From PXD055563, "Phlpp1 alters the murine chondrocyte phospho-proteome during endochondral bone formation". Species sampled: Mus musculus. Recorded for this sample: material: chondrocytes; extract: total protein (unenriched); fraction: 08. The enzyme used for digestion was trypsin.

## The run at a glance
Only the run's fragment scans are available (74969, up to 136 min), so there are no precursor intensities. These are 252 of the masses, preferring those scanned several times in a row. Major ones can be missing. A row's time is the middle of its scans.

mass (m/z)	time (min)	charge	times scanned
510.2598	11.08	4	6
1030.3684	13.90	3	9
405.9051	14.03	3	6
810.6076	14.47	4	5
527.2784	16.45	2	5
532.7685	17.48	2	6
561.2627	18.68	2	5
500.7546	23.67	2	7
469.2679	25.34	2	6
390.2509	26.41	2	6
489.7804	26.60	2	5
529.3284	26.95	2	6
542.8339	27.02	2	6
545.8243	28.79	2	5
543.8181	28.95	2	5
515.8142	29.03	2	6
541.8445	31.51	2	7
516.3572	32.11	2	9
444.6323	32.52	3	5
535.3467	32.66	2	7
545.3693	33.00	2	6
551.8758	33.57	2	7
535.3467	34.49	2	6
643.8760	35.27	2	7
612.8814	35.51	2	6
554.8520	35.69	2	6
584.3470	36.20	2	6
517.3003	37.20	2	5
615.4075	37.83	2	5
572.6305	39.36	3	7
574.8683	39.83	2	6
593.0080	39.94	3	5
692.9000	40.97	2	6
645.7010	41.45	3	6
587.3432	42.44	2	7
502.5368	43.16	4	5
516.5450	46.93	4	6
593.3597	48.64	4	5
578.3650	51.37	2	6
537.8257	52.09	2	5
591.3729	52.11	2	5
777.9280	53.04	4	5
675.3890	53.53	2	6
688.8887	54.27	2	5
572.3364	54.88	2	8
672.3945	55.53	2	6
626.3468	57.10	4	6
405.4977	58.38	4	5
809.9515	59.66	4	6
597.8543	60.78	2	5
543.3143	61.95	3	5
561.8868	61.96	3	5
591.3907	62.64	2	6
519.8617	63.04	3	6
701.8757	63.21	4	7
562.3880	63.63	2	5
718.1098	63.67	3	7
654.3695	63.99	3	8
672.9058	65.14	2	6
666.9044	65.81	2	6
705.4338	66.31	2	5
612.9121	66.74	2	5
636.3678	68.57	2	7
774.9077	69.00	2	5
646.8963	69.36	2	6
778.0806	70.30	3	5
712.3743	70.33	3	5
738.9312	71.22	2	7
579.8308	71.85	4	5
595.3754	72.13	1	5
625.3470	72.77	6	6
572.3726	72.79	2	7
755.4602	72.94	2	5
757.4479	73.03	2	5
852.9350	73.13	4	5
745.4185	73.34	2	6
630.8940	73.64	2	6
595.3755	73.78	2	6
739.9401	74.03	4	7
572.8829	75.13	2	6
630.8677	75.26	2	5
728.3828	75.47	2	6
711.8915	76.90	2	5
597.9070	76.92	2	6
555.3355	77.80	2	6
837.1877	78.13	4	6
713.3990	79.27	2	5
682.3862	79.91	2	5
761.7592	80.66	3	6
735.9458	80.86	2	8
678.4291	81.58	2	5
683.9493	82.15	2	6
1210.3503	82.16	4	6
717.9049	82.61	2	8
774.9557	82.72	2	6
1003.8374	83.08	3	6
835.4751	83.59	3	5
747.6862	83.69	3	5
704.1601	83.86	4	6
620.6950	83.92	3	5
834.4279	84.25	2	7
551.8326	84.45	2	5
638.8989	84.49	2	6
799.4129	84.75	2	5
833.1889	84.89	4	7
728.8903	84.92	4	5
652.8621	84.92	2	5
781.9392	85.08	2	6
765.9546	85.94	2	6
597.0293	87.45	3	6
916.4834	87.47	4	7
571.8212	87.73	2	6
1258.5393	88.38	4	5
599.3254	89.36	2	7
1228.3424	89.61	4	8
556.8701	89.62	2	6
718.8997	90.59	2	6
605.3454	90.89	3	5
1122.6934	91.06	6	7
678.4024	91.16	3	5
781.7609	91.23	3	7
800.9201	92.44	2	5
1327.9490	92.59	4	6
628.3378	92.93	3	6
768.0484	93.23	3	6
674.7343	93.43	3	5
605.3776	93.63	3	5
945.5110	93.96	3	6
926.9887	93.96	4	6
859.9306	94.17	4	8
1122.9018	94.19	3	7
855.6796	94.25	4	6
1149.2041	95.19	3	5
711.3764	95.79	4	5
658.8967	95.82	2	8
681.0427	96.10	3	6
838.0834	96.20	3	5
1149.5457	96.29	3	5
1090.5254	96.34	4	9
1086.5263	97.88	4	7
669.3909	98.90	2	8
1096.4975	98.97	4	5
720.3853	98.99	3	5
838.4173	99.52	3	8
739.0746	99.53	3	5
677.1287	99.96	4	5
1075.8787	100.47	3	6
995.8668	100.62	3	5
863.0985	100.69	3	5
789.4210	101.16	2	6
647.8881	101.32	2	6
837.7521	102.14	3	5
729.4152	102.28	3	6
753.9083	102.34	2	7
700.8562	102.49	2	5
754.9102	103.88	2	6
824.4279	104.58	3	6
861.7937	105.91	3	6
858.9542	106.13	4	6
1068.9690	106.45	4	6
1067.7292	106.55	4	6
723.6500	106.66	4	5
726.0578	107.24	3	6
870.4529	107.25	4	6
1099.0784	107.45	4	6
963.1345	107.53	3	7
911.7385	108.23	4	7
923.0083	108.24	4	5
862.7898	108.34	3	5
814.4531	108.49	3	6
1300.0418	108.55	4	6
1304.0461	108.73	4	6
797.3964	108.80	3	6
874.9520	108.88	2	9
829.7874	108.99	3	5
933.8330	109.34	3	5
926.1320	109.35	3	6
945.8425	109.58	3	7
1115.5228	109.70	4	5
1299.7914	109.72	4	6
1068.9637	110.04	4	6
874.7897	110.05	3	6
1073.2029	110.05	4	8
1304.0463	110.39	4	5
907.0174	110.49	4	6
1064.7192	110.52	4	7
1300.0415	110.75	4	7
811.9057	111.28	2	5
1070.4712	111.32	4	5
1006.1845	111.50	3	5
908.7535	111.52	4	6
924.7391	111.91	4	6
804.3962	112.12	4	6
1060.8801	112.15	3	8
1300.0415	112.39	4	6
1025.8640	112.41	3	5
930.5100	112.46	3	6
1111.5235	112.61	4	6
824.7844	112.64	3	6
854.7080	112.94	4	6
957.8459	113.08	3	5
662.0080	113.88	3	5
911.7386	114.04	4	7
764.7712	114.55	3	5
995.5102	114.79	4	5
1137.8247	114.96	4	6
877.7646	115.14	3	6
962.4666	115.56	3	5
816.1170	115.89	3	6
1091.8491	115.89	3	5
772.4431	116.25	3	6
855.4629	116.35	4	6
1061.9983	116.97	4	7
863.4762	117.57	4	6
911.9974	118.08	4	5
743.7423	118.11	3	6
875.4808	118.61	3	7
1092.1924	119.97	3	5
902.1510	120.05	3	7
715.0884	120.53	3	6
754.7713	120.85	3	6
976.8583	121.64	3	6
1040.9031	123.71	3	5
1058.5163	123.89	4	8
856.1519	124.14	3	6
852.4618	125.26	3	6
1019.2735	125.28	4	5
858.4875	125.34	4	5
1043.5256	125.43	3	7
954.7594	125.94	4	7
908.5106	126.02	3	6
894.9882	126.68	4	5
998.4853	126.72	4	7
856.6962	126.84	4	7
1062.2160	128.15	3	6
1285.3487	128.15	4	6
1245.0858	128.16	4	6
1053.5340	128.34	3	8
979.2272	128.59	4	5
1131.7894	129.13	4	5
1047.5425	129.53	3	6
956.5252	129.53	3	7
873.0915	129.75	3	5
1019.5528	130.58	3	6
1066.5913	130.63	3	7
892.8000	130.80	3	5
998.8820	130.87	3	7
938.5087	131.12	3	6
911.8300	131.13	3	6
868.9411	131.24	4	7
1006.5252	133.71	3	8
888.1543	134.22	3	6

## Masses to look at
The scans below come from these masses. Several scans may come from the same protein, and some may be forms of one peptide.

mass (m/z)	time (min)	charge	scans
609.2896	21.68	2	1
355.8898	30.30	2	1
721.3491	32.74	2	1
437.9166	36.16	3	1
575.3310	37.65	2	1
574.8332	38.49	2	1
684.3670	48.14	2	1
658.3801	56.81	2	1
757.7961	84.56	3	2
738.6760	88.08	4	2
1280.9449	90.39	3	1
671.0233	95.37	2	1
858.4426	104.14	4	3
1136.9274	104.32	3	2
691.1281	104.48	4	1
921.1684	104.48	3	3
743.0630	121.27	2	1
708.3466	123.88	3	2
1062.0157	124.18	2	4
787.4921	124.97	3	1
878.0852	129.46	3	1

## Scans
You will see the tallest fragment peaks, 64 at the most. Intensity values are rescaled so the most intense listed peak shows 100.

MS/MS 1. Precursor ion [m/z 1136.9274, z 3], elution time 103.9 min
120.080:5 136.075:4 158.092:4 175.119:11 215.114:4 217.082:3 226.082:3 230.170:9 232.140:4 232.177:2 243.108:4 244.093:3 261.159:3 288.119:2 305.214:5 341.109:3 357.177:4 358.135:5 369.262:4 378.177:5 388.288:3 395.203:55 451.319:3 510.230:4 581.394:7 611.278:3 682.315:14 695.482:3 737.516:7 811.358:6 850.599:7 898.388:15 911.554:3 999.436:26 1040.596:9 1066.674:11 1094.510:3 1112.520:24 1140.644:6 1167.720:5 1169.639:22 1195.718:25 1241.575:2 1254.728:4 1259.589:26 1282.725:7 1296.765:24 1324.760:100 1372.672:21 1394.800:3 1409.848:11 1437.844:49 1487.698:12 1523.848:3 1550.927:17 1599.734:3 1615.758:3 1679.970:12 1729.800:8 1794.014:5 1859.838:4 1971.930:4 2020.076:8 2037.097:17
Peptide call: [+304.2071]-K[+304.2071]LSEEEILENQDLFLTSEATDYGR, confident
Source protein: Reticulocalbin-2 (Rcn2, Q8BP92)
Labelled peaks: imm F 120.08 | imm Y 136.08 | y1-NH3 158.09 | y1 175.12 | y2-NH3 215.11 | internal-SE 217.08 | internal-EN-H2O 226.08 | y2 232.14 | internal-NQ 243.11 | internal-EN 244.09 | internal-LF 261.16 | internal-SEA 288.12 | whole tag 305.21 | internal-LEN 357.18 | internal-NQD 358.14 | b1(2+) 369.26 | y3-NH3 378.18 | y3 395.20 | y4 510.23 | y5 611.28 | y6 682.32 | b1 737.52 | y7 811.36 | b2 850.60 | y8 898.39 | y9 999.44 | b4 1066.67 | y10-H2O 1094.51 | y10 1112.52 | a5 1167.72 | b5 1195.72 | y11-H2O 1241.58 | y11 1259.59 | a6 1296.77 | b6 1324.76 | y12 1372.67 | a7 1409.85 | b7 1437.84 | y13 1487.70 | b8 1550.93 | y14 1615.76 | b9 1679.97 | y15 1729.80 | b10 1794.01 | y17 1971.93 | b12-NH3 2020.08 | b12 2037.10

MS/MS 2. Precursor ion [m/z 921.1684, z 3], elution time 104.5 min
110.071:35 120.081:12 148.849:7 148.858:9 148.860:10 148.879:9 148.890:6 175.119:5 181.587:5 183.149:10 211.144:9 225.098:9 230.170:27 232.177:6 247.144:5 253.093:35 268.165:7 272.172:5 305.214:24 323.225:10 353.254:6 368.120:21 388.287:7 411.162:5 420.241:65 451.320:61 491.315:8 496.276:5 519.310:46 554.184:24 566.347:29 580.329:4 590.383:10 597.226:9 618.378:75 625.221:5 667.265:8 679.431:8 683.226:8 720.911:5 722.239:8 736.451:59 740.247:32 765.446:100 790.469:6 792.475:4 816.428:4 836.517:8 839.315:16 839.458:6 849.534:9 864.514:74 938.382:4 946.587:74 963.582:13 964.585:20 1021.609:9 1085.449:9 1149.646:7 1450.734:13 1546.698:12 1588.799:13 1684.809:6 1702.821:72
Peptide call: [+304.2071]-DVVFVVGEGEDHDIPIGIDK[+304.2071], confident
Source protein: Peptidyl-prolyl cis-trans isomerase FKBP5 (Fkbp5, Q64378)
Labelled peaks: imm H 110.07 | imm F 120.08 | internal-IP-CO 183.15 | internal-IP 211.14 | internal-DH-CO 225.10 | internal-VF 247.14 | internal-DH 253.09 | internal-PIG 268.17 | whole tag 305.21 | internal-DHD 368.12 | b1 420.24 | y1 451.32 | a2 491.32 | internal-PIGID 496.28 | b2 519.31 | y2 566.35 | a3 590.38 | b3 618.38 | y3 679.43 | y4 736.45 | b4 765.45 | a5 836.52 | y5 849.53 | b5 864.51 | y6 946.59 | b6 963.58 | b8 1149.65 | b11 1450.73 | b13-H2O 1684.81 | b13 1702.82

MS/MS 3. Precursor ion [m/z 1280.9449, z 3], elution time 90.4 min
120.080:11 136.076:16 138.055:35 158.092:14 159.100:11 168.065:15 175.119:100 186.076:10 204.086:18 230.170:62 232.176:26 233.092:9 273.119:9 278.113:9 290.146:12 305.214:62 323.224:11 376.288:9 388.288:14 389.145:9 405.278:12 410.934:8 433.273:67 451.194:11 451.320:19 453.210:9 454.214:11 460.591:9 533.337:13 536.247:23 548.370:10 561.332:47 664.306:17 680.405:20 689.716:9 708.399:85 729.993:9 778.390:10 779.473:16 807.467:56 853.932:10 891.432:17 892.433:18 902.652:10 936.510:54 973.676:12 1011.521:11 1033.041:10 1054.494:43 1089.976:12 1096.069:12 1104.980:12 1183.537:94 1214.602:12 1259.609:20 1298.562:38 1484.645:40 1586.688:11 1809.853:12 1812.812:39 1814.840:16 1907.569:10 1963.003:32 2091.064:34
Peptide call: [+304.2071]-QQFVEYDK[+304.2071]NSDGAVTWDEYNIQM[+15.9949]YDR isolated at M+2, leaning; [+304.2071]-QQFVEYDK[+304.2071]NSDGAVTW[+15.9949]DEYNIQMYDR isolated at M+2, doubtful
Source protein: Reticulocalbin-2 (Rcn2, Q8BP92)
Labelled peaks (first sequence): imm F 120.08 | imm Y 136.08 | y1-NH3 158.09 | y1 175.12 | y2-NH3 273.12 | internal-YN 278.11 | y2 290.15 | whole tag 305.21 | a1 405.28 | b1 433.27 | y3 453.21 | a2 533.34 | y4-CH4SO 536.25 | b2 561.33 | y5-CH4SO 664.31 | a3 680.41 | b3 708.40 | a4 779.47 | b4 807.47 | y7-CH4SO 891.43 | y7-CH4SO isotope 892.43 | b5 936.51 | y8-CH4SO 1054.49 | y9-CH4SO 1183.54 | b7 1214.60 | y10-CH4SO 1298.56 | y11-CH4SO 1484.65 | y15-CH4SO 1812.81 | b11 1963.00 | b13 2091.06

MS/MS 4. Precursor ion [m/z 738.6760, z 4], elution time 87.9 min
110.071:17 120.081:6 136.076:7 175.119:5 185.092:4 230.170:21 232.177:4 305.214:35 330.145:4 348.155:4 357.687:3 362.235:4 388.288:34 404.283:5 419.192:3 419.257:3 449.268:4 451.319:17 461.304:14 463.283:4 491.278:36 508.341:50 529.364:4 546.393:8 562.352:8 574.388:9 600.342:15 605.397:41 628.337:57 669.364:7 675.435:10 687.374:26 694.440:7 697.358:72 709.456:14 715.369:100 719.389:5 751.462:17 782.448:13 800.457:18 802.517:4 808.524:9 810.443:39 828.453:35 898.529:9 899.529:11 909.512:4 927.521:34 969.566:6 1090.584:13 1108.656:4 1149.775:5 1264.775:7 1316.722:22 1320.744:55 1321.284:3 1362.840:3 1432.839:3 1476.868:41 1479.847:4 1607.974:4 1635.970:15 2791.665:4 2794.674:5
Peptide call: [+304.2071]-GEHSIVYLK[+304.2071]PSYAFGSVGK[+304.2071], confident
Source protein: Peptidyl-prolyl cis-trans isomerase FKBP4 (Fkbp4, P30416)
Labelled peaks: imm H 110.07 | imm F 120.08 | imm Y 136.08 | internal-PS 185.09 | whole tag 305.21 | internal-PSY-H2O 330.15 | internal-PSY 348.16 | b1 362.24 | internal-PSYA 419.19 | y1 451.32 | a2 463.28 | b2 491.28 | y2 508.34 | internal-LK[+304.2071] 546.39 | a3 600.34 | b3 628.34 | a4 687.37 | y4 694.44 | b4-H2O 697.36 | internal-YLK[+304.2071] 709.46 | b4 715.37 | y5 751.46 | a5 800.46 | internal-VYLK[+304.2071] 808.52 | b5-H2O 810.44 | b5 828.45 | y6 898.53 | a6 899.53 | b6-H2O 909.51 | b6 927.52 | y7 969.57 | b7 1090.58 | y10 1316.72 | a9 1607.97 | b9 1635.97

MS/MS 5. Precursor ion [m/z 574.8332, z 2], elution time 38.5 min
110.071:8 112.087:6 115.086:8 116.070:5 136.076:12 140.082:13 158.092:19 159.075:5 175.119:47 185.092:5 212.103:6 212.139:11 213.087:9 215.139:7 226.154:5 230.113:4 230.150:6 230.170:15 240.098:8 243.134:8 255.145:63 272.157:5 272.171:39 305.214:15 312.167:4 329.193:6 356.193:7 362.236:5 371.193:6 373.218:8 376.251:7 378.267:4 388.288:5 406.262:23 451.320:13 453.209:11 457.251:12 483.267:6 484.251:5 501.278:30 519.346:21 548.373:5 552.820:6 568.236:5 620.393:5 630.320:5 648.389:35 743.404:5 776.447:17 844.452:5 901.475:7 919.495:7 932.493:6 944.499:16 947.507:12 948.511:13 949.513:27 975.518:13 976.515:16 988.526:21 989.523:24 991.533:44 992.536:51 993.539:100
Peptide call: [+304.2071]-TLEQTPR, confident
Source protein: Ectonucleoside triphosphate diphosphohydrolase 5 (Entpd5, Q9WUZ9)
Labelled peaks: imm R-NH3 112.09 | y1-NH3 158.09 | y1 175.12 | y2-NH3 255.15 | y2 272.17 | whole tag 305.21 | y3-NH3 356.19 | internal-LEQ 371.19 | y3 373.22 | a1 378.27 | b1 406.26 | y4-H2O 483.27 | y4-NH3 484.25 | y4 501.28 | b2 519.35 | a3 620.39 | y5 630.32 | b3 648.39 | y6 743.40 | b4 776.45

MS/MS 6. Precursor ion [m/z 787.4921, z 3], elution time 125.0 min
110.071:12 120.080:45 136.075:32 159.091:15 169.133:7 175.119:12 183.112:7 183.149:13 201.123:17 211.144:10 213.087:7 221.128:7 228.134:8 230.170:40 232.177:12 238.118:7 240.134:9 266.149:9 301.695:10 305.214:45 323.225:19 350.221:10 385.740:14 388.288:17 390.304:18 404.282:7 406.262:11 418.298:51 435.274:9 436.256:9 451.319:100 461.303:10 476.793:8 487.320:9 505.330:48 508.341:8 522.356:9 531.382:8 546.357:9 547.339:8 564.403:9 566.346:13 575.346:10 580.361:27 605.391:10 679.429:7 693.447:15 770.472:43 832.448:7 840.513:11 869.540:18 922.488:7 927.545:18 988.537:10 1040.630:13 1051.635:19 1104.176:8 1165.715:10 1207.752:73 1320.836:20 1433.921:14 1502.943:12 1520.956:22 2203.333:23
Peptide call: [+304.2071]-ILK[+304.2071]EDILSFLEK[+304.2071], confident
Source protein: Lipoamide acyltransferase component of branched-chain alpha-keto acid dehydrogenase complex, mitochondrial (Dbt, P53395)
Labelled peaks: imm F 120.08 | whole tag 305.21 | a1 390.30 | b1 418.30 | y1 451.32 | b2 531.38 | y2 580.36 | y3 693.45 | y4 840.51 | y5 927.55 | y6 1040.63 | b5 1207.75 | b6 1320.84 | b7 1433.92 | b8-H2O 1502.94 | b8 1520.96

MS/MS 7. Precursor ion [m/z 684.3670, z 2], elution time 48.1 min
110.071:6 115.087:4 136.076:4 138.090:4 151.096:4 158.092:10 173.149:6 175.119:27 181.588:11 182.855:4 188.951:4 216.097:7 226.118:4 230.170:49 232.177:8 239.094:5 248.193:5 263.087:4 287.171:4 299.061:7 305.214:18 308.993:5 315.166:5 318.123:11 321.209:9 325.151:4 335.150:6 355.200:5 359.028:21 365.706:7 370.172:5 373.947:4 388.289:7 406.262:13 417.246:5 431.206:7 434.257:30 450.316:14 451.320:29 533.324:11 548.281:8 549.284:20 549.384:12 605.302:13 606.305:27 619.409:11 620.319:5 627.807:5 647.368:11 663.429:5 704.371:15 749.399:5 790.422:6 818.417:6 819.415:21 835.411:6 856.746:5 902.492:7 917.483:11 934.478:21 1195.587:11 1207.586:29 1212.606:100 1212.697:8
Peptide call: [+304.2071]-EVNTATLC[+57.0215]R, confident
Source protein: Mediator of RNA polymerase II transcription subunit 30 (Med30, Q9CQI9)
Labelled peaks: y1-NH3 158.09 | y1 175.12 | whole tag 305.21 | internal-VNT 315.17 | y2-NH3 318.12 | y2 335.15 | a1 406.26 | y3-NH3 431.21 | b1 434.26 | b2 533.32 | y4 549.28 | y5 620.32 | b3 647.37 | y7 835.41 | b6-H2O 902.49 | y8 934.48

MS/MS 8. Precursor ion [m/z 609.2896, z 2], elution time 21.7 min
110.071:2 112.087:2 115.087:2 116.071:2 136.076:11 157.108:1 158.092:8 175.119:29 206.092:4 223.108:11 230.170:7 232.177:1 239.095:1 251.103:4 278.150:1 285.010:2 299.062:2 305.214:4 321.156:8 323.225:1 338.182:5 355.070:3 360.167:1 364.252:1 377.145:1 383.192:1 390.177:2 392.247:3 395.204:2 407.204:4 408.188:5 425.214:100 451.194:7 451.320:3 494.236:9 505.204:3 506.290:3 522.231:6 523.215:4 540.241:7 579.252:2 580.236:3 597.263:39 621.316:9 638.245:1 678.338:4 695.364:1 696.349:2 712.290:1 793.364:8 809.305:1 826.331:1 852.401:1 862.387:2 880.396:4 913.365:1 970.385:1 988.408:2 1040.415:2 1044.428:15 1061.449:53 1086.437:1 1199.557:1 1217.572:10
Peptide call: [+304.2071]-SNDGN[+0.9840]SYR, confident
Source protein: NADH dehydrogenase [ubiquinone] 1 alpha subcomplex subunit 10, mitochondrial (Ndufa10, Q99LC3)
Labelled peaks: imm R-NH3 112.09 | imm Y 136.08 | y1-H2O 157.11 | y1-NH3 158.09 | y1 175.12 | internal-SY-CO 223.11 | internal-SY 251.10 | whole tag 305.21 | y2-NH3 321.16 | y2 338.18 | a1 364.25 | b1 392.25 | y3-H2O 407.20 | y3-NH3 408.19 | y3 425.21 | b2 506.29 | y4-H2O 522.23 | y4-NH3 523.22 | y4 540.24 | y5-H2O 579.25 | y5-NH3 580.24 | y5 597.26 | b3 621.32 | b4 678.34 | y6 712.29 | b5 793.36 | y7-NH3 809.31 | y7 826.33 | a6 852.40 | b6-H2O 862.39 | b6 880.40 | prec 1217.57

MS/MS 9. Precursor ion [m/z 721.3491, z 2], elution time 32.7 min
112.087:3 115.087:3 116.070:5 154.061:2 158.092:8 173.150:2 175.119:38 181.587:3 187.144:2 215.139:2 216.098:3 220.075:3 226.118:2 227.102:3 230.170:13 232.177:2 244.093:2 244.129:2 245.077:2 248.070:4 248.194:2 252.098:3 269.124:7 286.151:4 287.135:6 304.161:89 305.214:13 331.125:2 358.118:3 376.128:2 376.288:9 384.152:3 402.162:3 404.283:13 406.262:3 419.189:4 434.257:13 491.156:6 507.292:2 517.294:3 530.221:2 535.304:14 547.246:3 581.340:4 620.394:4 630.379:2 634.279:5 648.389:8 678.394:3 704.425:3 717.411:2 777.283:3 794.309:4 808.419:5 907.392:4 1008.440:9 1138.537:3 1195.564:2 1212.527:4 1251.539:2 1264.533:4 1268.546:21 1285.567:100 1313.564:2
Peptide call: [+304.2071]-ETIC[+57.0215]SQDER, confident
Source protein: Coronin-1C (Coro1c, Q9WUM4)
Labelled peaks: imm R-NH3 112.09 | y1-NH3 158.09 | y1 175.12 | internal-TI-CO 187.14 | internal-TI 215.14 | internal-SQ 216.10 | internal-C[+57.0215]S-CO 220.08 | internal-QD 244.09 | internal-DE 245.08 | internal-C[+57.0215]S 248.07 | y2-H2O 286.15 | y2-NH3 287.14 | y2 304.16 | whole tag 305.21 | internal-SQD 331.13 | internal-C[+57.0215]SQ-H2O 358.12 | internal-C[+57.0215]SQ 376.13 | y3-NH3 402.16 | a1 406.26 | y3 419.19 | b1 434.26 | internal-C[+57.0215]SQD 491.16 | b2-H2O 517.29 | y4-NH3 530.22 | b2 535.30 | y4 547.25 | a3 620.39 | b3-H2O 630.38 | y5 634.28 | b3 648.39 | y6-NH3 777.28 | y6 794.31 | b4 808.42 | y7 907.39 | y8 1008.44 | b7 1138.54

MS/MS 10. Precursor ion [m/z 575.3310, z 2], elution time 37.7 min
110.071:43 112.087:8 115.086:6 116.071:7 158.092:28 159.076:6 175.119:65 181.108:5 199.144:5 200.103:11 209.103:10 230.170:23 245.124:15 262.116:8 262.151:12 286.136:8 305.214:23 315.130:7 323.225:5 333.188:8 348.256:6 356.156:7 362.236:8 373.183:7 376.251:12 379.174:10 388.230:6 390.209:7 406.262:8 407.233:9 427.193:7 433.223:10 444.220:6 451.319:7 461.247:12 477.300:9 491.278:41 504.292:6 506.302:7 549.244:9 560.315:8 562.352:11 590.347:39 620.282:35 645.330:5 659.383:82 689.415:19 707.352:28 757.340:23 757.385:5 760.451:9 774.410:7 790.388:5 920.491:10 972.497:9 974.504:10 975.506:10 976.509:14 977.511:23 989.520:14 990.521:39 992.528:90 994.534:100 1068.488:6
Peptide call: [+304.2071]-ADVVAQSR, confident
Source protein: DDB1- and CUL4-associated factor 1 (Dcaf1, Q80TR8)
Labelled peaks: imm R-NH3 112.09 | y1-NH3 158.09 | y1 175.12 | y2-NH3 245.12 | y2 262.15 | whole tag 305.21 | a1 348.26 | y3-NH3 373.18 | b1 376.25 | y3 390.21 | y4-NH3 444.22 | y4 461.25 | b2 491.28 | y5 560.32 | a3 562.35 | b3 590.35 | y6 659.38 | b4 689.42 | y7-NH3 757.39 | b5 760.45 | y7 774.41

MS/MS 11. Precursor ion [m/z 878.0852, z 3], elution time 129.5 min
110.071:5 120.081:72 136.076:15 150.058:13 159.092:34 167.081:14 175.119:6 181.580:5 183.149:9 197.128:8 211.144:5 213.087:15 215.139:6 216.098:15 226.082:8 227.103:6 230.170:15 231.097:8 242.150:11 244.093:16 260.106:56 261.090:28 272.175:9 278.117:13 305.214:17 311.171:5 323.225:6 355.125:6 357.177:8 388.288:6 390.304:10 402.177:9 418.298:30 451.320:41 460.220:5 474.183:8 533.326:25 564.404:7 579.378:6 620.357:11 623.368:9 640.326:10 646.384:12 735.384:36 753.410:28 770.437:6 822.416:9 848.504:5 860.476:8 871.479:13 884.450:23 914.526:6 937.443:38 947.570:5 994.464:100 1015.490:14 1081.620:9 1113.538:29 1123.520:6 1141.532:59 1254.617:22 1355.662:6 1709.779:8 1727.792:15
Peptide call: [+304.2071]-IDSDSDGFLTENELSQWIQM, confident
Source protein: Reticulocalbin-2 (Rcn2, Q8BP92)
Labelled peaks: imm F 120.08 | y1 150.06 | imm W 159.09 | internal-LT-H2O 197.13 | internal-TE-H2O 213.09 | internal-LT 215.14 | internal-SQ 216.10 | internal-EN-H2O 226.08 | internal-TE 231.10 | internal-IQ 242.15 | internal-EN 244.09 | y2-H2O 260.11 | y2-NH3 261.09 | y2 278.12 | whole tag 305.21 | internal-NEL 357.18 | a1 390.30 | internal-SQW 402.18 | b1 418.30 | internal-TENE 474.18 | b2 533.33 | b3 620.36 | b4 735.38 | b5 822.42 | b6 937.44 | b7 994.46 | a8 1113.54 | b8-H2O 1123.52 | b8 1141.53 | b9 1254.62 | b10 1355.66 | b13-H2O 1709.78 | b13 1727.79

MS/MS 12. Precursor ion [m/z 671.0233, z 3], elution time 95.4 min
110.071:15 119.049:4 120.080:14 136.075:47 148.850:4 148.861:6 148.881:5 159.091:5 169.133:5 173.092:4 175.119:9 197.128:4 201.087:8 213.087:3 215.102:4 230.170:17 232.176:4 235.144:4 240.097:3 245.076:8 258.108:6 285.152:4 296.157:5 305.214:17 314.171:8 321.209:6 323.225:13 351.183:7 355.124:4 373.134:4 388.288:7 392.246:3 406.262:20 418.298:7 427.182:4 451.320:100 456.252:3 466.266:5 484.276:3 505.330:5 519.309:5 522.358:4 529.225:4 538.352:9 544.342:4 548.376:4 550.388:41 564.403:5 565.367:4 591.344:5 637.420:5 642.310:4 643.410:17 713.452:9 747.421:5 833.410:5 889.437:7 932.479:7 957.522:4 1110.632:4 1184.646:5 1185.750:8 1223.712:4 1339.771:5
Peptide call: EALLGVQEDVDEYVK[+304.2071], confident
Source protein: Reticulocalbin-2 (Rcn2, Q8BP92)
Labelled peaks: imm Y 136.08 | a2 173.09 | b2 201.09 | internal-DV 215.10 | internal-QE-H2O 240.10 | internal-ED 245.08 | internal-QE 258.11 | b3-H2O 296.16 | whole tag 305.21 | b3 314.17 | internal-QED-H2O 355.12 | internal-QED 373.13 | y1 451.32 | b5-H2O 466.27 | b5 484.28 | y2 550.39 | y3 713.45 | y5 957.52

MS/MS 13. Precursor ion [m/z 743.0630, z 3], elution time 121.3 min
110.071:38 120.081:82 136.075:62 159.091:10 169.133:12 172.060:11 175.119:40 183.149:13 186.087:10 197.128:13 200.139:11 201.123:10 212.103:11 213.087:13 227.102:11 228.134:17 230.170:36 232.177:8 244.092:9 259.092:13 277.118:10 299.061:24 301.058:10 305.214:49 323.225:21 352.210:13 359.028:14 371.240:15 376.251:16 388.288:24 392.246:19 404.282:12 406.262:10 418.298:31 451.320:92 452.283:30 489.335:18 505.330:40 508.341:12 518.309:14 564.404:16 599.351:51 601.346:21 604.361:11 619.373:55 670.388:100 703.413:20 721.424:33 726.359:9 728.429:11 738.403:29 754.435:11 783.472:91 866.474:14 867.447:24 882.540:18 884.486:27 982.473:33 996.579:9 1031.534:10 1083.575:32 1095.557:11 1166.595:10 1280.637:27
Peptide call: [+304.2071]-FFALVNALDEHM[+15.9949]FPVR isolated at M+1, fairly confident; [+304.2071]-FFALVNALDEH[+15.9949]MFPVR isolated at M+1, doubtful
Source protein: Dedicator of cytokinesis protein 7 (Dock7, Q8R1A4)
Labelled peaks (first sequence): imm H 110.07 | imm F 120.08 | y1 175.12 | whole tag 305.21 | y3 371.24 | b1 452.28 | y4 518.31 | b2 599.35 | y5-CH4SO 601.35 | b3 670.39 | y6-CH4SO 738.40 | b4 783.47 | y7-CH4SO 867.45 | b5 882.54 | y8-CH4SO 982.47 | b6 996.58 | y9-CH4SO 1095.56 | y10-CH4SO 1166.60 | y11-CH4SO 1280.64

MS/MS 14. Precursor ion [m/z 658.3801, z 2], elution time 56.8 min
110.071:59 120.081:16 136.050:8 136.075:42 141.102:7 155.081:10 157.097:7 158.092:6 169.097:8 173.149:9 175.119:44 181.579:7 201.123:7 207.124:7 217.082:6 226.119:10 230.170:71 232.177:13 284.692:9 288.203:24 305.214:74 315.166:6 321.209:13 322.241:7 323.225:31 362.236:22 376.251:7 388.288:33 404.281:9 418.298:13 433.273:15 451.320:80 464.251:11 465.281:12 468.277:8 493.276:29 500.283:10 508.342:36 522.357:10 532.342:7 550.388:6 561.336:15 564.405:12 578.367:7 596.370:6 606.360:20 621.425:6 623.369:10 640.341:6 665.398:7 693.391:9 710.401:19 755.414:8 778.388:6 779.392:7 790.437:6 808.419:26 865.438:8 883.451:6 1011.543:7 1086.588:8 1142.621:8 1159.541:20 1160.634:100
Peptide call: [+304.2071]-GMLSDGK[+304.2071], confident
Source protein: Peptidyl-prolyl cis-trans isomerase FKBP5 (Fkbp5, Q64378)
Labelled peaks: whole tag 305.21 | b1 362.24 | y1 451.32 | a2 465.28 | b2 493.28 | y2 508.34 | a3 578.37 | b3 606.36 | y3 623.37 | a4 665.40 | b4 693.39 | y4 710.40 | b5 808.42 | b6 865.44

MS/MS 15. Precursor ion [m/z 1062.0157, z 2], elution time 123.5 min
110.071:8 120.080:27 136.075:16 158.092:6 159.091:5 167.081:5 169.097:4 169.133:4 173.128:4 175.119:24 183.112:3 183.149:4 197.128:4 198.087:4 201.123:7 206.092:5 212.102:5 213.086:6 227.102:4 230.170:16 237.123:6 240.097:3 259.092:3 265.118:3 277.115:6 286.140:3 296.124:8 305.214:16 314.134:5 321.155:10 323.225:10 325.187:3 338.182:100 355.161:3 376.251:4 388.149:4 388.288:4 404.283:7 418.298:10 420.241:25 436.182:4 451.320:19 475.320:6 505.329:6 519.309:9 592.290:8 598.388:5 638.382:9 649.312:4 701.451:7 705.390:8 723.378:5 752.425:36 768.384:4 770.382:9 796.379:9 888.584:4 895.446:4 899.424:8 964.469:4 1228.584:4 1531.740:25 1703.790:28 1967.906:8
Peptide call: [+304.2071]-N[+0.9840]GDGFVSLEEFLGDYR, confident
Source protein: Reticulocalbin-2 (Rcn2, Q8BP92)
Labelled peaks: imm F 120.08 | imm Y 136.08 | y1-NH3 158.09 | internal-SL-CO 173.13 | y1 175.12 | internal-SL-H2O 183.11 | internal-SL 201.12 | internal-EE 259.09 | internal-EF 277.12 | internal-LGD 286.14 | whole tag 305.21 | y2-NH3 321.16 | y2 338.18 | b1 420.24 | y3-NH3 436.18 | b3 592.29 | b4 649.31 | a5 768.38 | y6 770.38 | b5 796.38 | b6 895.45 | y7 899.42 | b7-H2O 964.47 | y10 1228.58 | y13 1531.74 | y15 1703.79

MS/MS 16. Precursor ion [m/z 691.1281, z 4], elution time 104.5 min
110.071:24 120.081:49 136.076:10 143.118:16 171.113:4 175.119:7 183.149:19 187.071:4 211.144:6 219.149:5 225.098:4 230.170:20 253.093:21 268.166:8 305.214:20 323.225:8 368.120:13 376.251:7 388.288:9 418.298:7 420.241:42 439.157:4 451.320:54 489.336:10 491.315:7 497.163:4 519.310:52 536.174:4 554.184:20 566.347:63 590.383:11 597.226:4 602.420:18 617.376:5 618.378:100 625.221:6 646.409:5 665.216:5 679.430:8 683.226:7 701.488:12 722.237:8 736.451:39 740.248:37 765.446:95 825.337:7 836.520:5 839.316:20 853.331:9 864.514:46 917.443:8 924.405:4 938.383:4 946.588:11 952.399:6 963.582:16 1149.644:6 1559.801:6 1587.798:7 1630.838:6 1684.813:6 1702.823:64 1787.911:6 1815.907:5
The same neutral mass as scan 2, in a different charge state and at about the same time. The peaks in common include scan 2's b6, b8, b13, y1, y2, y3, y4 and y6.
Peptide call: [+304.2071]-DVVFVVGEGEDHDIPIGIDK[+304.2071], confident
Source protein: Peptidyl-prolyl cis-trans isomerase FKBP5 (Fkbp5, Q64378)
Labelled peaks: imm H 110.07 | imm F 120.08 | internal-IG-CO 143.12 | internal-IG 171.11 | internal-IP-CO 183.15 | internal-GE 187.07 | internal-IP 211.14 | internal-DH-CO 225.10 | internal-DH 253.09 | internal-PIG 268.17 | whole tag 305.21 | internal-DHD 368.12 | b1 420.24 | internal-GEDH 439.16 | y1 451.32 | a2 491.32 | internal-EDHD 497.16 | b2 519.31 | y2 566.35 | a3 590.38 | b3 618.38 | y3 679.43 | y4 736.45 | b4 765.45 | a5 836.52 | b5 864.51 | y6 946.59 | b6 963.58 | b8 1149.64 | a12 1559.80 | b12 1587.80 | b13-H2O 1684.81 | b13 1702.82 | a14 1787.91 | b14 1815.91

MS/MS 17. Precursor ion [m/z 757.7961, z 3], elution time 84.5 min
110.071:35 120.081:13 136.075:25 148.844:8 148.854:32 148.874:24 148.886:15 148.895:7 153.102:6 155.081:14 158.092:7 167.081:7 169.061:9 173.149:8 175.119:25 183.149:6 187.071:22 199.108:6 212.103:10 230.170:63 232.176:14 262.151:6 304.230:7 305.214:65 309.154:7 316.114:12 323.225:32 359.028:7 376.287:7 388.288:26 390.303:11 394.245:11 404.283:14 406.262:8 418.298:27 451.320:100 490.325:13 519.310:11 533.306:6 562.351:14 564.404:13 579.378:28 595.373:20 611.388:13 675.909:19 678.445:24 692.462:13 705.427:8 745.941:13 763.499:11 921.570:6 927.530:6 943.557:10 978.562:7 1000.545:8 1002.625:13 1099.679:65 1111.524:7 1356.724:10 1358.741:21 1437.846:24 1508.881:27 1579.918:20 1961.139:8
Peptide call: [+304.2071]-LK[+304.2071]ELEESAAIQK[+304.2071], confident
Source protein: Monoacylglycerol lipase ABHD6 (Abhd6, Q8R2Y0)
Labelled peaks: whole tag 305.21 | a1 390.30 | b1 418.30 | y1 451.32 | b3(2+) 490.33 | y2-NH3 562.35 | y2 579.38 | b5(2+) 611.39 | b6(2+) 675.91 | y3 692.46 | b8-H2O(2+) 745.94 | y4 763.50 | y6 921.57 | b7 1437.85 | b8 1508.88 | b9 1579.92

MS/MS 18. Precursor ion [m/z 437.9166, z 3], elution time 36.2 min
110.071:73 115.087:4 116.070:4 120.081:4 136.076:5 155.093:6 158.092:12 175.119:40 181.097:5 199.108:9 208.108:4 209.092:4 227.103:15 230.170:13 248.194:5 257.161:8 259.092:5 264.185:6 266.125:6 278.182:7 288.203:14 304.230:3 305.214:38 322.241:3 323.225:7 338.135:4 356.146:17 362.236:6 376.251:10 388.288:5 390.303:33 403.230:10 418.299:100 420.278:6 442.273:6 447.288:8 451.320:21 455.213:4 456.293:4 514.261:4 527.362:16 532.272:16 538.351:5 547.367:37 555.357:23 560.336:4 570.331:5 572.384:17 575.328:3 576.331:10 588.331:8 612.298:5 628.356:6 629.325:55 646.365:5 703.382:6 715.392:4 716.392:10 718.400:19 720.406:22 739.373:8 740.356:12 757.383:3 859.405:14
Peptide call: [+304.2071]-LHQPEEVR, fairly confident
Source protein: Ectonucleoside triphosphate diphosphohydrolase 5 (Entpd5, Q9WUZ9)
Labelled peaks: imm H 110.07 | y1-NH3 158.09 | y1 175.12 | internal-PE-CO 199.11 | internal-PE-H2O 209.09 | internal-PE 227.10 | y2-NH3 257.16 | internal-EE 259.09 | internal-HQ 266.13 | b2(2+) 278.18 | whole tag 305.21 | internal-PEE-H2O 338.14 | internal-PEE 356.15 | a1 390.30 | y3 403.23 | b1 418.30 | internal-PEEV 455.21 | y4-H2O 514.26 | a2 527.36 | y4 532.27 | b2 555.36 | y5-NH3 612.30 | y5 629.33 | y6-H2O 739.37 | y6-NH3 740.36 | y6 757.38

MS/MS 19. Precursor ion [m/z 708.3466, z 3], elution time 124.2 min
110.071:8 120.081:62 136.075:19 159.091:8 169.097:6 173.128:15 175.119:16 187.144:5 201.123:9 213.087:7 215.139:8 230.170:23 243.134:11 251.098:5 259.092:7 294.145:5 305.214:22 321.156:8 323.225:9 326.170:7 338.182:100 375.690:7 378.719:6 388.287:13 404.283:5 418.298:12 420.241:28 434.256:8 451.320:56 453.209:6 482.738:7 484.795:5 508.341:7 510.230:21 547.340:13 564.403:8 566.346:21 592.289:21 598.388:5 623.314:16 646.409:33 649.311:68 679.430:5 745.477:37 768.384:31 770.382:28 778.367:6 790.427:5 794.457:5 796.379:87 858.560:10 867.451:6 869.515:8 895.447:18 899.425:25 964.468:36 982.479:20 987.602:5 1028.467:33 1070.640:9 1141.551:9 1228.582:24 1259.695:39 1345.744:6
The same neutral mass as scan 15, at another charge. Recurring here: that scan's b4, b5, b6, y1, y2, y6, y7 and y10.
Peptide call: [+304.2071]-N[+0.9840]GDGFVSLEEFLGDYR, confident
Source protein: Reticulocalbin-2 (Rcn2, Q8BP92)
Labelled peaks: imm F 120.08 | imm Y 136.08 | internal-SL-CO 173.13 | y1 175.12 | internal-SL 201.12 | internal-LE-CO 215.14 | internal-LE 243.13 | internal-EE 259.09 | whole tag 305.21 | y2-NH3 321.16 | y2 338.18 | b1 420.24 | y3 453.21 | y4 510.23 | b3 592.29 | y5 623.31 | b4 649.31 | a5 768.38 | y6 770.38 | b5-H2O 778.37 | b5 796.38 | a6 867.45 | b6 895.45 | y7 899.43 | b7-H2O 964.47 | b7 982.48 | y8 1028.47 | y9 1141.55 | y10 1228.58

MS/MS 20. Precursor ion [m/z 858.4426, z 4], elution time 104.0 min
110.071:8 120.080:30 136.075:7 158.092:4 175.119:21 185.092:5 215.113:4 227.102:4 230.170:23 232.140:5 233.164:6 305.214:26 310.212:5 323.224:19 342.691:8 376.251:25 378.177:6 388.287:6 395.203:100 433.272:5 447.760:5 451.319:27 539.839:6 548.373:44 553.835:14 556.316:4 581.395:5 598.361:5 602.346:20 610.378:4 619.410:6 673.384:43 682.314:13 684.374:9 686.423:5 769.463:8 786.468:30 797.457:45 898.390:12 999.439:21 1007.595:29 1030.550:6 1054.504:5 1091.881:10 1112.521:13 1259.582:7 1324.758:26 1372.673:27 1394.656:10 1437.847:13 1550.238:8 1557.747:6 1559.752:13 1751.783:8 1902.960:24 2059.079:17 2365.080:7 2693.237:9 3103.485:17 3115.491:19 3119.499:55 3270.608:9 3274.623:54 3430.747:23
Against scan 1, this peptide measures about 21.98 Da heavier. The peaks in common include scan 1's y2, y3, y6, y8, y9, y10, y11 and y12. Moved by the same mass: scan 1's b12 to 2059.08, y15 to 1751.78.
Peptide call: [+304.2071]-K[+304.2071]LSEEEILENQDLFLTSEATDYGR plus a sodium ion in place of a proton (+21.982 Da), site not determined, fairly confident
Source protein: Reticulocalbin-2 (Rcn2, Q8BP92)
Labelled peaks: imm F 120.08 | imm Y 136.08 | y1-NH3 158.09 | y1 175.12 | y2-NH3 215.11 | y2 232.14 | whole tag 305.21 | y3-NH3 378.18 | y3 395.20 | b5(2+) 598.36 | y6 682.31 | y8 898.39 | y9 999.44 | y10 1112.52 | y11 1259.58 | b6 1324.76 | y12 1372.67 | b7 1437.85 | y15 1751.78 | b12 2059.08 | y20 2365.08 | prec 3430.75

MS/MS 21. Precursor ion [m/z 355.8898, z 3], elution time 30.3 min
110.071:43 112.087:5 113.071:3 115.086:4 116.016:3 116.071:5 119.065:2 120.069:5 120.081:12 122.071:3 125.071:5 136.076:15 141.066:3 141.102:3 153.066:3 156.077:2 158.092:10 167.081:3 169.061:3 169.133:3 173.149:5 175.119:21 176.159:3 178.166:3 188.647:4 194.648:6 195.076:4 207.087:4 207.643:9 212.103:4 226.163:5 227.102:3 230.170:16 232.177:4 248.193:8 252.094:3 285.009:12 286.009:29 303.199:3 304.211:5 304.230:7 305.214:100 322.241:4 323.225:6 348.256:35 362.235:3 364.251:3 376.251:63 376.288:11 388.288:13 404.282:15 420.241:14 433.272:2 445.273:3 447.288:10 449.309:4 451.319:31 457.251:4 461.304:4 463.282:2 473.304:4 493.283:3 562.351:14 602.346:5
Peptide call: not identified

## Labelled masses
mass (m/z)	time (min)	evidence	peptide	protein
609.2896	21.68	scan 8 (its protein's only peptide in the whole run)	[+304.2071]-SNDGN[+0.9840]SYR	Ndufa10 (rests on one peptide)
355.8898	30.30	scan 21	unknown	-
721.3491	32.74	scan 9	[+304.2071]-ETIC[+57.0215]SQDER	Coro1c
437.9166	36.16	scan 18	[+304.2071]-LHQPEEVR	Entpd5
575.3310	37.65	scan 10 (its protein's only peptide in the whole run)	[+304.2071]-ADVVAQSR	Dcaf1 (rests on one peptide)
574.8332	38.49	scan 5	[+304.2071]-TLEQTPR	Entpd5
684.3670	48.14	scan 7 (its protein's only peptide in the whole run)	[+304.2071]-EVNTATLC[+57.0215]R	Med30 (rests on one peptide)
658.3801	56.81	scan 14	[+304.2071]-GMLSDGK[+304.2071]	Fkbp5
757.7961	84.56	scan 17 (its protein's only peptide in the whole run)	[+304.2071]-LK[+304.2071]ELEESAAIQK[+304.2071]	Abhd6 (rests on one peptide)
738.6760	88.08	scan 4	[+304.2071]-GEHSIVYLK[+304.2071]PSYAFGSVGK[+304.2071]	Fkbp4
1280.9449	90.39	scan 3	[+304.2071]-QQFVEYDK[+304.2071]NSDGAVTWDEYNIQM[+15.9949]YDR isolated at M+2 (site uncertain)	Rcn2
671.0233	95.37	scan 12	EALLGVQEDVDEYVK[+304.2071]	Rcn2
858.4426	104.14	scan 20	[+304.2071]-K[+304.2071]LSEEEILENQDLFLTSEATDYGR plus a sodium ion in place of a proton (+21.982 Da), site not determined	Rcn2
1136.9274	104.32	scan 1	[+304.2071]-K[+304.2071]LSEEEILENQDLFLTSEATDYGR	Rcn2
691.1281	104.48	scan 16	[+304.2071]-DVVFVVGEGEDHDIPIGIDK[+304.2071]	Fkbp5
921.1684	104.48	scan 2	[+304.2071]-DVVFVVGEGEDHDIPIGIDK[+304.2071]	Fkbp5
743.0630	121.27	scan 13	[+304.2071]-FFALVNALDEHM[+15.9949]FPVR isolated at M+1 (site uncertain)	Dock7
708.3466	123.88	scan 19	[+304.2071]-N[+0.9840]GDGFVSLEEFLGDYR	Rcn2
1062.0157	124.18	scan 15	[+304.2071]-N[+0.9840]GDGFVSLEEFLGDYR	Rcn2
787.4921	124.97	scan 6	[+304.2071]-ILK[+304.2071]EDILSFLEK[+304.2071]	Dbt
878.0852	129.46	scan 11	[+304.2071]-IDSDSDGFLTENELSQWIQM	Rcn2

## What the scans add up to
- Scans 1, 3, 11, 12, 15, 19 and 20: 5 peptides of Reticulocalbin-2 (Rcn2, Q8BP92). These scans cover residues 45-59, 76-95, 107-132, 204-219 and 285-308 of its 320 residues.
- Scans 2, 14 and 16: 2 peptides of Peptidyl-prolyl cis-trans isomerase FKBP5 (Fkbp5, Q64378). These scans cover residues 59-65 and 185-204 of its 456 residues.
- Scans 5 and 18: 2 peptides of Ectonucleoside triphosphate diphosphohydrolase 5 (Entpd5, Q9WUZ9). These scans cover residues 215-221 and 314-321 of its 427 residues.